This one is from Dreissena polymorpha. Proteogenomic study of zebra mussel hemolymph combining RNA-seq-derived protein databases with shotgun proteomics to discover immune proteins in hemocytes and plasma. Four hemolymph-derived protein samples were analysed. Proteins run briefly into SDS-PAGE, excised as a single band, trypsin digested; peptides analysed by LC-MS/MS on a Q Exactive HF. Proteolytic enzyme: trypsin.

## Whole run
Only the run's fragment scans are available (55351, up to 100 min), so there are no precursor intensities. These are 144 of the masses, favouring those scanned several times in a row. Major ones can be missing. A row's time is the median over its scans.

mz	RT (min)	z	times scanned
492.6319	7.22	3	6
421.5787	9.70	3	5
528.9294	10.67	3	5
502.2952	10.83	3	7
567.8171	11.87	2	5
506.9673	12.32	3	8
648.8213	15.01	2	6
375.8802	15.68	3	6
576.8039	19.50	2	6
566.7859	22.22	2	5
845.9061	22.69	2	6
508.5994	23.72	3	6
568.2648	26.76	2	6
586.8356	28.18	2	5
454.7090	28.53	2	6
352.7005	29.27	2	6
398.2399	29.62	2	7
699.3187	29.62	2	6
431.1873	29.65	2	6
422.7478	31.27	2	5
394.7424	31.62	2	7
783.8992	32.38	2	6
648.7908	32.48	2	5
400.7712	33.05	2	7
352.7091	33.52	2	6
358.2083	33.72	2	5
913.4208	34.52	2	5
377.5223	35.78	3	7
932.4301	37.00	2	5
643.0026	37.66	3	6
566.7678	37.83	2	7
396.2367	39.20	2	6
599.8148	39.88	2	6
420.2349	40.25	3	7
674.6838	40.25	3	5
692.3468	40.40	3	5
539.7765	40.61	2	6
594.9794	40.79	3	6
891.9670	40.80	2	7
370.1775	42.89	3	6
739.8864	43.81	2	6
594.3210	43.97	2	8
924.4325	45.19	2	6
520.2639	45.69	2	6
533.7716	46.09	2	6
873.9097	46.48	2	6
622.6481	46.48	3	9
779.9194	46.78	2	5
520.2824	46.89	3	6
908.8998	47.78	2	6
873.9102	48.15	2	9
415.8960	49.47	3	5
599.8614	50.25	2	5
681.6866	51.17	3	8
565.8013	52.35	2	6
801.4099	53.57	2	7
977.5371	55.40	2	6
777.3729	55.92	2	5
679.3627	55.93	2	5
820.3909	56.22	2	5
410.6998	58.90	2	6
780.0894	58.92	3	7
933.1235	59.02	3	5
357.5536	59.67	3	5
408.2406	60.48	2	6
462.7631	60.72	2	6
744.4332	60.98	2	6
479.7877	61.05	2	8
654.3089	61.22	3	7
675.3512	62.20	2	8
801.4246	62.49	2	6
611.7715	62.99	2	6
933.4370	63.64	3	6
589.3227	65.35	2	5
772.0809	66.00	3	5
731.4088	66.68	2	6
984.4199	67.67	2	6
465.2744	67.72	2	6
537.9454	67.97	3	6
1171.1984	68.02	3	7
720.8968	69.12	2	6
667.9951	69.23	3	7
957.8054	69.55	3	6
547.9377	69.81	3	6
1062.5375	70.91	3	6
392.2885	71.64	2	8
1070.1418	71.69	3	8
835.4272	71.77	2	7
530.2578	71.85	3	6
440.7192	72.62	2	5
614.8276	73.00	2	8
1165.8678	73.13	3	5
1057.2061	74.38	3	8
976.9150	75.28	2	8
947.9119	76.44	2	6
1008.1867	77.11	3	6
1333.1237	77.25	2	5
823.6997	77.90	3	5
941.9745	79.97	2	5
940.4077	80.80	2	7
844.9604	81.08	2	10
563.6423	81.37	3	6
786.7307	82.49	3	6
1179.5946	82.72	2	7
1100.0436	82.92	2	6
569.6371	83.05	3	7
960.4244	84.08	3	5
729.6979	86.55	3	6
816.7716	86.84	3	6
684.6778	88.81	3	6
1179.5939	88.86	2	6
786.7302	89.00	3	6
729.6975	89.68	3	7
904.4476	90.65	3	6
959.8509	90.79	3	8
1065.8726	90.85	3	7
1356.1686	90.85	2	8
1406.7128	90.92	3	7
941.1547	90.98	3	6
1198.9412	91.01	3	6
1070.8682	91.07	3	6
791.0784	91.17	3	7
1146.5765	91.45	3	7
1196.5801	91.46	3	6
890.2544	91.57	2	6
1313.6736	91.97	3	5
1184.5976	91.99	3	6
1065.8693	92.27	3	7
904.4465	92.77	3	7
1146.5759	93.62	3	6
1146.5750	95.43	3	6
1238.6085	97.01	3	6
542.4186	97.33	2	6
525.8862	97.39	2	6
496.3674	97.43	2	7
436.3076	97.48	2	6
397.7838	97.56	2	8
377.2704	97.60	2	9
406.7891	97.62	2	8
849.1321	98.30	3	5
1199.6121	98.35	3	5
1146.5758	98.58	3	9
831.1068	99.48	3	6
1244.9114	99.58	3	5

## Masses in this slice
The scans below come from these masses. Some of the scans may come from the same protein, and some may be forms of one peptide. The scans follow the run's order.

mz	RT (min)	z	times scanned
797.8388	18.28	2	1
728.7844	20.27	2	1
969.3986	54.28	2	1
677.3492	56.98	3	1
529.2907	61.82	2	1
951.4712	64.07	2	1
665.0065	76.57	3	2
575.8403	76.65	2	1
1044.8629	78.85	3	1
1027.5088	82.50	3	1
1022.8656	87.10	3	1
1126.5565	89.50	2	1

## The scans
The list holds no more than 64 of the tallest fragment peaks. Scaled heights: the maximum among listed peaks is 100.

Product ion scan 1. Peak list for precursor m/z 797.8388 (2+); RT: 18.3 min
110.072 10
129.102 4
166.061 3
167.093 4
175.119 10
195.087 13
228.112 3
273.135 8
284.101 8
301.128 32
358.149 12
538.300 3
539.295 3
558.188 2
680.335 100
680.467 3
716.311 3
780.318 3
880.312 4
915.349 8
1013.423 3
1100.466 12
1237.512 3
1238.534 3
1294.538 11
Labelled peaks: imm(H) at 110.072, HG-CO internal at 167.093, y1 at 175.119, HG internal at 195.087, a2 at 273.135, b2 at 301.128, b3 at 358.149, y6 at 680.335, y13^2+ at 716.311, b8 at 915.349, y9 at 1013.423, y10 at 1100.466, y11 at 1237.512, y12 at 1294.538
Candidate peptides:
  YHGHSMSDPGTSYR (99%)

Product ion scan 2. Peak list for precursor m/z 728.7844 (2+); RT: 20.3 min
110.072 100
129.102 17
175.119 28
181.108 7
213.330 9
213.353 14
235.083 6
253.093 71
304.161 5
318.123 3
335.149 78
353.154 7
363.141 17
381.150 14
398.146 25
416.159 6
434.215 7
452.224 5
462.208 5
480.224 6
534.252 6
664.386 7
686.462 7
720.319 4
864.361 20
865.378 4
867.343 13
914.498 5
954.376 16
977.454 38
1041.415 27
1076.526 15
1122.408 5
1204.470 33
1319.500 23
Labelled peaks: imm(H) at 110.072, y1 at 175.119, b2-H2O at 235.083, b2 at 253.093, y2-NH3 at 318.123, y2 at 335.149, b3-H2O at 398.146, b3 at 416.159, y8 at 867.343, y9 at 954.376, y10 at 1041.415, b11 at 1122.408, y11 at 1204.470, y12 at 1319.500
Candidate peptides:
  HDYSSGGMTADC[Carbamidomethyl]R (99%)

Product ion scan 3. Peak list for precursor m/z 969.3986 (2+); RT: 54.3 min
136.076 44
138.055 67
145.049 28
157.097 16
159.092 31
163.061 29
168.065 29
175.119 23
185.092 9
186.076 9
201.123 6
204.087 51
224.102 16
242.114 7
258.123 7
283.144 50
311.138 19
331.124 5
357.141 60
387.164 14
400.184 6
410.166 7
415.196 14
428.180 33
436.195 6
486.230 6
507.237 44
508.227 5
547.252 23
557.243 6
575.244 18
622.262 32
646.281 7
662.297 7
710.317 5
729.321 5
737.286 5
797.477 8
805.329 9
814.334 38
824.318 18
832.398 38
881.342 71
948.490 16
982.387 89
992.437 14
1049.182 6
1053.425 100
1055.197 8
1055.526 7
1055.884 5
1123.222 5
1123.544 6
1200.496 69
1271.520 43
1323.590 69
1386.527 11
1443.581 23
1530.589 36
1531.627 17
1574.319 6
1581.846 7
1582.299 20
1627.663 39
Labelled peaks: imm(Y) at 136.076, PS-CO internal at 157.097, y1 at 175.119, PS internal at 185.092, PSG-H2O internal at 224.102, PSG internal at 242.114, a2 at 283.144, b2 at 311.138, SGDA internal at 331.124, PSGD internal at 357.141, PSGDA internal at 428.180, y3 at 436.195, y4 at 507.237, PSGDAF internal at 575.244, y5 at 622.262, y6 at 737.286, y16-H2O^2+ at 805.329, y16^2+ at 814.334, y7 at 824.318, y8 at 881.342, y9 at 982.387, y10 at 1053.425, y11 at 1200.496, y12 at 1271.520, y14 at 1443.581, y16 at 1627.663
Candidate peptides:
  FYPSGDAFATGSDDATC[Carbamidomethyl]R (99%)

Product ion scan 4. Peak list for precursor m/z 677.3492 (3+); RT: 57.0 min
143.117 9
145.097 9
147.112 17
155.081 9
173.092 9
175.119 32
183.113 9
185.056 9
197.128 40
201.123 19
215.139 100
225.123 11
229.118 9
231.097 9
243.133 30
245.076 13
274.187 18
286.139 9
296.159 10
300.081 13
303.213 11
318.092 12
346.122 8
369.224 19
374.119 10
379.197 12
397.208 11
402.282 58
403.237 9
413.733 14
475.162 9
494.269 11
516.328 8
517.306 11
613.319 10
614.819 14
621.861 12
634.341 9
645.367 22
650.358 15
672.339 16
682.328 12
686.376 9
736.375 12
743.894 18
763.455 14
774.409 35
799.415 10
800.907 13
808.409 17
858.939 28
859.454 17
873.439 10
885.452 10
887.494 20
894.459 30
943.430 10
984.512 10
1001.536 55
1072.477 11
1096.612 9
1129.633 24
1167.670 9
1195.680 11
Labelled peaks: AT-CO internal at 145.097, y1 at 147.112, AT-H2O internal at 155.081, AT internal at 173.092, a2 at 215.139, b2-H2O at 225.123, TE internal at 231.097, b2 at 243.133, ED internal at 245.076, b3-H2O at 296.159, y2 at 303.213, TED internal at 346.122, EDE internal at 374.119, y6-NH3^2+ at 379.197, b4-H2O at 397.208, y3 at 402.282, TEDE internal at 475.162, y4 at 517.306, y10^2+ at 621.861, y5 at 645.367, y11^2+ at 686.376, y12^2+ at 743.894, y6 at 774.409, y13-H2O^2+ at 799.415, y13^2+ at 808.409, y14^2+ at 858.939, y15-H2O^2+ at 885.452, y7 at 887.494, y15^2+ at 894.459, y8-NH3 at 984.512, y8 at 1001.536, y9 at 1129.633
Candidate peptides:
  ELATEDELKNIEQDVRK (99%)

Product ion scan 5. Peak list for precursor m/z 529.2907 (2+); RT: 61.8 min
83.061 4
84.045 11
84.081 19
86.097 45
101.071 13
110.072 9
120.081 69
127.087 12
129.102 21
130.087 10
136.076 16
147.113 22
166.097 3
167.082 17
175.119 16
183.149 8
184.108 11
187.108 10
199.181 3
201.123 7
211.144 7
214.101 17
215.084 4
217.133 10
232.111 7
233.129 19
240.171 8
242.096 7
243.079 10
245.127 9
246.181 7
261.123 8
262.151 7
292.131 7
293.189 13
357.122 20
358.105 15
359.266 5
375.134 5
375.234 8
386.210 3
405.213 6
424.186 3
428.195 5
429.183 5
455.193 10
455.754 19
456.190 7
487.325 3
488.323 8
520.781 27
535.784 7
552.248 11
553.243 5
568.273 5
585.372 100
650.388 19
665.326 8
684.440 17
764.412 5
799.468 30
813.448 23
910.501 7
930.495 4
Labelled peaks: imm(Q-NH3) at 84.045, imm(K-NH3) at 84.081, imm(L/I) at 86.097, imm(Q) at 101.071, imm(F) at 120.081, y1-H2O at 129.102, y1-NH3 at 130.087, imm(Y) at 136.076, y1 at 147.113, a2 at 217.133, b2 at 245.127, y2 at 246.181, y3 at 359.266, YQL internal at 405.213, PYY internal at 424.186, YYQ internal at 455.193, y7^2+ at 455.754, y4 at 487.325, prec-NH3^2+ at 520.781, PYYQ internal at 552.248, b4-H2O at 553.243, YYQL internal at 568.273, y5 at 650.388, PYYQL internal at 665.326, y6 at 813.448, y7 at 910.501
Candidate peptides:
  FPYYQLVK (99%)
Looks chimeric with: QMDVPLLSR, 2+, precursor 529.79. Ions: y1 at 175.119, y2 at 262.151, b3 at 375.134, y3 at 375.234, y4 at 488.323, y5 at 585.372, y6 at 684.440, y7 at 799.468

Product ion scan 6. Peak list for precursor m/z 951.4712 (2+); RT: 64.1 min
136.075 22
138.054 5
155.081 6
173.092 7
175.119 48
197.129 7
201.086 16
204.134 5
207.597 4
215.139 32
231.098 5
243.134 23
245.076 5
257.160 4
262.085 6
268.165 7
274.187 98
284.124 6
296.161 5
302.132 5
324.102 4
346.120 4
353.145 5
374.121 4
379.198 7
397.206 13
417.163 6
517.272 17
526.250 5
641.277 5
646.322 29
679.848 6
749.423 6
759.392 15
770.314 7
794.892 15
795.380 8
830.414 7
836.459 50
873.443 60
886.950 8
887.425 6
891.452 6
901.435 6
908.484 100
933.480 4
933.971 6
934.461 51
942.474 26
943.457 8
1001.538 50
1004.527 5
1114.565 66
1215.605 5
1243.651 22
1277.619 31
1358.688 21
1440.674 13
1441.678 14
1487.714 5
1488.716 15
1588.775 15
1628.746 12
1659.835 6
Relative to scan 4, the neutral mass is about 128.10 Da lighter. Recurring here: scan 4's b2. Shifted by that mass: scan 4's y2 to 175.119 (y1 here), y3 to 274.187 (y2 here), y5 to 517.272 (y4 here), y6 to 646.322 (y5 here), y7 to 759.392 (y6 here).
Labelled peaks: AT-H2O internal at 155.081, AT internal at 173.092, y1 at 175.119, a2 at 215.139, TE internal at 231.098, b2 at 243.134, ED internal at 245.076, y2-NH3 at 257.160, y2 at 274.187, ATE-H2O internal at 284.124, b3-H2O at 296.161, ATE internal at 302.132, EDE internal at 374.121, b4-H2O at 397.206, ATED internal at 417.163, y4 at 517.272, b5-H2O at 526.250, b6-H2O at 641.277, y5 at 646.322, y11^2+ at 679.848, y6 at 759.392, b7-H2O at 770.314, y13^2+ at 794.892, y14^2+ at 830.414, y7 at 873.443, y15^2+ at 886.950, prec-H2O^2+ at 942.474, y8 at 1001.538, y10 at 1243.651, y11 at 1358.688, y12 at 1487.714, y13 at 1588.775, b14 at 1628.746, y14 at 1659.835
Candidate peptides:
  ELATEDELKNIEQDVR (90%)

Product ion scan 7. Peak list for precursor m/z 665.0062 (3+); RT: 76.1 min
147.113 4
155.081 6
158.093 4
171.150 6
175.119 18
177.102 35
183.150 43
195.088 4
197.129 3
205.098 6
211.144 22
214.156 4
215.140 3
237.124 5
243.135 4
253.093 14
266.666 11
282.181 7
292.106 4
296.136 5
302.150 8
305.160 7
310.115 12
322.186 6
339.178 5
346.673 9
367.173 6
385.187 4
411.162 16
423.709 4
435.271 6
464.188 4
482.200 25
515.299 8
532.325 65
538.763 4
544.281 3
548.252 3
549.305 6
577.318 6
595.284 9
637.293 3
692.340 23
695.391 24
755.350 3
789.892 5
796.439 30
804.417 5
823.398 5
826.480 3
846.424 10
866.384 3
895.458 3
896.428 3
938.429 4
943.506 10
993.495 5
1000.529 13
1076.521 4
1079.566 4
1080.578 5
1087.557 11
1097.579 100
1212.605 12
Labelled peaks: PG internal at 155.081, y1-NH3 at 158.093, y1 at 175.119, a2 at 177.102, PL-CO internal at 183.150, GH internal at 195.088, b2 at 205.098, PL internal at 211.144, HD internal at 253.093, y4^2+ at 266.666, PLA internal at 282.181, TGH internal at 296.136, b3 at 302.150, y2-NH3 at 305.160, GHD internal at 310.115, y2 at 322.186, ATGH internal at 367.173, TGHD internal at 411.162, y3 at 435.271, y4-NH3 at 515.299, y4 at 532.325, y5 at 695.391, y14^2+ at 789.892, y6 at 796.439, y15^2+ at 846.424, b9 at 896.428, y7 at 943.506, y8 at 1000.529, y9-H2O at 1079.566, y9-H2O iso1 at 1080.578, y9 at 1097.579, y10 at 1212.605
Candidate peptides:
  GFPLATGHDPGFTYPIFR (99%)

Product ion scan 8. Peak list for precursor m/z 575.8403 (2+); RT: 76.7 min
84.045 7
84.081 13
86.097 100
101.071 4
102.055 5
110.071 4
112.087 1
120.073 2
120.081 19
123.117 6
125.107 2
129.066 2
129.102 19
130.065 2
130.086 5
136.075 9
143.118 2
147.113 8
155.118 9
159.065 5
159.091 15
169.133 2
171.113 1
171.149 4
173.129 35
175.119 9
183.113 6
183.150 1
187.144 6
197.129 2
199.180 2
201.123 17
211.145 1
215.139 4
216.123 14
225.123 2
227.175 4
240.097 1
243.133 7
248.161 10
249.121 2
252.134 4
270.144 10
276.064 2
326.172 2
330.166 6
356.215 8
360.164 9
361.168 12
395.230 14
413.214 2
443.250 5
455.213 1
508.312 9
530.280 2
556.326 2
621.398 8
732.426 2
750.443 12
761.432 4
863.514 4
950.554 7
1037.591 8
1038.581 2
Labelled peaks: imm(E-H2O) at 84.045, imm(K-NH3) at 84.081, imm(L/I) at 86.097, imm(E) at 102.055, imm(F) at 120.081, y1-H2O at 129.102, y1-NH3 at 130.086, y1 at 147.113, a2 at 173.129, b2-H2O at 183.113, LL-CO internal at 199.180, b2 at 201.123, IE-CO internal at 215.139, IE-H2O internal at 225.123, LL internal at 227.175, IE internal at 243.133, y2 at 248.161, b3-H2O at 270.144, SIE internal at 330.166, IEL internal at 356.215, y3 at 395.230, SIEL internal at 443.250, y4 at 508.312, b5 at 530.280, y5 at 621.398, y6-H2O at 732.426, y6 at 750.443, y7 at 863.514, y8 at 950.554, y9 at 1037.591
Candidate peptides:
  LSSIELLFTK (99%)

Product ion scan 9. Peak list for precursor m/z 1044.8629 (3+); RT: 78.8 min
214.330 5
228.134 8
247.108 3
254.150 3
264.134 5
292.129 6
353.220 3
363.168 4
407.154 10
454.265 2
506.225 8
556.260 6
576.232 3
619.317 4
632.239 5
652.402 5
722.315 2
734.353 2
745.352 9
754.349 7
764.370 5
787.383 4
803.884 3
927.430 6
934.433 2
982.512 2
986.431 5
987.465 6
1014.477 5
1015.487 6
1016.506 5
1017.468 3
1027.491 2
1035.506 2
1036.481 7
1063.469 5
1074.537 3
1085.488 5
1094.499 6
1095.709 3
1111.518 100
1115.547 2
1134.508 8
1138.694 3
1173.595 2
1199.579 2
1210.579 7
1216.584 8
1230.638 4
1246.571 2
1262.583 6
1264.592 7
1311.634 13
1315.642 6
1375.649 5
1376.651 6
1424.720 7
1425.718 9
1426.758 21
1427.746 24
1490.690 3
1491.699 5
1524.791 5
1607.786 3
Labelled peaks: a2 at 264.134, b2 at 292.129, b3 at 363.168, PIKD internal at 454.265, y9^2+ at 556.260, b5-NH3 at 576.232, PIKDVV internal at 652.402, b6-H2O at 722.315, b13-H2O^2+ at 745.352, b13^2+ at 754.349, y6 at 764.370, b14^2+ at 803.884, y7 at 927.430, y8 at 1014.477, y8 iso1 at 1015.487, y9-NH3 at 1094.499, y9 at 1111.518, y10 at 1210.579, b11-H2O at 1246.571, b11 at 1264.592, y11 at 1311.634, b12-NH3 at 1375.649, b12-NH3 iso1 at 1376.651, y12 at 1424.720, y12 iso1 at 1425.718, b13-NH3 at 1490.690, b13-NH3 iso1 at 1491.699
Candidate peptides:
  QYAETFADQPIKDVVITVPSYFNQAER as its M+3 isotope (90%)

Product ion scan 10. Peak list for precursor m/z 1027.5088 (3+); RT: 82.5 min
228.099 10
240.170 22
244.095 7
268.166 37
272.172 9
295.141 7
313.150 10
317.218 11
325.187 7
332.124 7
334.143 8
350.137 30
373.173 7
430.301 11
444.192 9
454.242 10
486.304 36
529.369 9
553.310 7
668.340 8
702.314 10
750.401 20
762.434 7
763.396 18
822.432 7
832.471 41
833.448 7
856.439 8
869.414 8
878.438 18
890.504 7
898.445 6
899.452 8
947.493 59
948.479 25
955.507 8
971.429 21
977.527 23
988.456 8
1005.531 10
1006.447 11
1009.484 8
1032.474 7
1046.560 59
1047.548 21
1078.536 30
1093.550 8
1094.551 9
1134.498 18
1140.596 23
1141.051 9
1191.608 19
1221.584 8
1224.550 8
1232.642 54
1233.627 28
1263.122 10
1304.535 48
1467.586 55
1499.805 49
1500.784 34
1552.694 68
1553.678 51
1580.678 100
Labelled peaks: b3-H2O at 228.099, IPG internal at 268.166, y3 at 317.218, y4 at 430.301, PGIW internal at 454.242, y5 at 529.369, PGIWV internal at 553.310, PGIWVD internal at 668.340, y14^2+ at 750.401, y8 at 832.471, y9 at 947.493, y10 at 1046.560, y20-NH3^2+ at 1094.551, y11 at 1232.642, b12 at 1304.535, b13 at 1467.586, y14 at 1499.805, a14 at 1552.694, b14 at 1580.678
Candidate peptides:
  SSASTDYYTRGDYIPGIWVDGMDVLAVK as its M+1 isotope (90%)

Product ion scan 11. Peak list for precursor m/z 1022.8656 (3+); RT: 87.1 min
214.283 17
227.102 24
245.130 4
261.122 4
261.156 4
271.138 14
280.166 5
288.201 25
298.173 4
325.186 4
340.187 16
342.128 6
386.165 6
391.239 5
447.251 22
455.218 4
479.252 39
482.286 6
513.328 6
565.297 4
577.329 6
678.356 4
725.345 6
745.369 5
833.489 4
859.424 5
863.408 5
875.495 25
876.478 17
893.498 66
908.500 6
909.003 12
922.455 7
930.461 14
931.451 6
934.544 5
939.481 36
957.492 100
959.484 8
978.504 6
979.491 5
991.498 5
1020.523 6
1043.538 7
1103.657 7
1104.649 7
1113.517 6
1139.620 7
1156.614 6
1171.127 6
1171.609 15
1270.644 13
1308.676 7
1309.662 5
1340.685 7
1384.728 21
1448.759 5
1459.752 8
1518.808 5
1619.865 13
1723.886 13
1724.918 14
Labelled peaks: b3 at 271.138, PEL internal at 340.187, DPE internal at 342.128, b4 at 386.165, y8-CH4SO^2+ at 447.251, y8^2+ at 479.252, y4-CH4SO at 513.328, y4 at 577.329, b7 at 725.345, y6-H2O at 745.369, y8-CH4SO at 893.498, y8-H2O at 939.481, y8 at 957.492, y20^2+ at 1171.127, y23^2+ at 1340.685
Candidate peptides:
  AQADPELPLEELYNAIIIDPPADM[Oxidation]RVR as its M+1 isotope (55%)

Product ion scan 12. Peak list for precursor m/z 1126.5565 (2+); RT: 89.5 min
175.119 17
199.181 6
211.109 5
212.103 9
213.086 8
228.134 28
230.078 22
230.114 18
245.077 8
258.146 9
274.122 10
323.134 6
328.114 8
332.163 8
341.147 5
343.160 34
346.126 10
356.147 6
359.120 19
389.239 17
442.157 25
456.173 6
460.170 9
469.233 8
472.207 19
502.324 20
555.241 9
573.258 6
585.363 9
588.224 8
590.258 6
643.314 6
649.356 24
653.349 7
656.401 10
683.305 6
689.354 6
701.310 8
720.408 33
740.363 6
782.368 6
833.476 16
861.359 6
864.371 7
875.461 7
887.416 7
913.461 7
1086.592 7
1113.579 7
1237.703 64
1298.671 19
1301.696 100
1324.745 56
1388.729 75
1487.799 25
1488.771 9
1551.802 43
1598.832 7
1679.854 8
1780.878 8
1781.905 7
Labelled peaks: b2-NH3 at 211.109, TQ-H2O internal at 212.103, b2 at 228.134, ND internal at 230.078, TQ internal at 230.114, DE internal at 245.077, y2-H2O at 258.146, DET-H2O internal at 328.114, LAM[Oxidation] internal at 332.163, b3 at 343.160, DET internal at 346.126, PEE internal at 356.147, NDE internal at 359.120, y3 at 389.239, NDET internal at 460.170, b4 at 472.207, y4 at 502.324, b5-H2O at 555.241, b5 at 573.258, y5-CH4SO at 585.363, y5 at 649.356, PEELLA internal at 653.349, y6-CH4SO at 656.401, b6-H2O at 683.305, b6 at 701.310, y6 at 720.408, y7 at 833.476, b7 at 864.371, y11-CH4SO at 1237.703, y11 at 1301.696, y12 at 1388.729, y13-CH4SO at 1487.799, y13 at 1551.802, y14 at 1679.854, y15 at 1780.878
Candidate peptides:
  INDETQYSPEELLAM[Oxidation]ILEK (99%)

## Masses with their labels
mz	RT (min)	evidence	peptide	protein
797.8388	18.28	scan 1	YHGHSMSDPGTSYR	pyruvate dehydrogenase (acetyl-transferring) (A0A9D4HXP1)
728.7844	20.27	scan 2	HDYSSGGMTADC[Carbamidomethyl]R	MACPF domain-containing protein (A0A9D4S111)
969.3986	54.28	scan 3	FYPSGDAFATGSDDATC[Carbamidomethyl]R	Guanine nucleotide-binding protein subunit beta-5 (A0A9D4QNJ0)
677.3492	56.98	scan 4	ELATEDELKNIEQDVRK	pyruvate dehydrogenase (acetyl-transferring) (A0A9D4HXP1)
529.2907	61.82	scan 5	FPYYQLVK	Hypoxia up-regulated protein 1 (A0A9D4GY04)
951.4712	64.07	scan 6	ELATEDELKNIEQDVR	pyruvate dehydrogenase (acetyl-transferring) (A0A9D4HXP1)
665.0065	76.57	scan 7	GFPLATGHDPGFTYPIFR	MACPF domain-containing protein (A0A9D4S111)
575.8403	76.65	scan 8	LSSIELLFTK	MACPF domain-containing protein (A0A9D4S111)
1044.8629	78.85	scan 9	QYAETFADQPIKDVVITVPSYFNQAER as its M+3 isotope	Hypoxia up-regulated protein 1 (A0A9D4GY04)
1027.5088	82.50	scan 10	SSASTDYYTRGDYIPGIWVDGMDVLAVK as its M+1 isotope	pyruvate dehydrogenase (acetyl-transferring) (A0A9D4HXP1)
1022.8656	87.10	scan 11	AQADPELPLEELYNAIIIDPPADM[Oxidation]RVR as its M+1 isotope (uncertain)	pyruvate dehydrogenase (acetyl-transferring) (A0A9D4HXP1), if the peptide is right
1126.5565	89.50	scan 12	INDETQYSPEELLAM[Oxidation]ILEK	Hypoxia up-regulated protein 1 (A0A9D4GY04)

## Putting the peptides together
- Scans 1, 4, 6 and 10: 4 peptides of pyruvate dehydrogenase (acetyl-transferring) (DPMN_043277, A0A9D4HXP1). These scans cover residues 133-160, 185-198 and 224-240 of its 287 residues. Scan 11 may belong here too.
- Scans 2, 7 and 8: 3 peptides of MACPF domain-containing protein (DPMN_009899, A0A9D4S111). These scans cover residues 34-64 and 286-295 of its 527 residues.
- Scans 5, 9 and 12: 3 peptides of Hypoxia up-regulated protein 1 (DPMN_127647, A0A9D4GY04). These scans cover residues 111-118, 129-147 and 150-176 of its 1013 residues.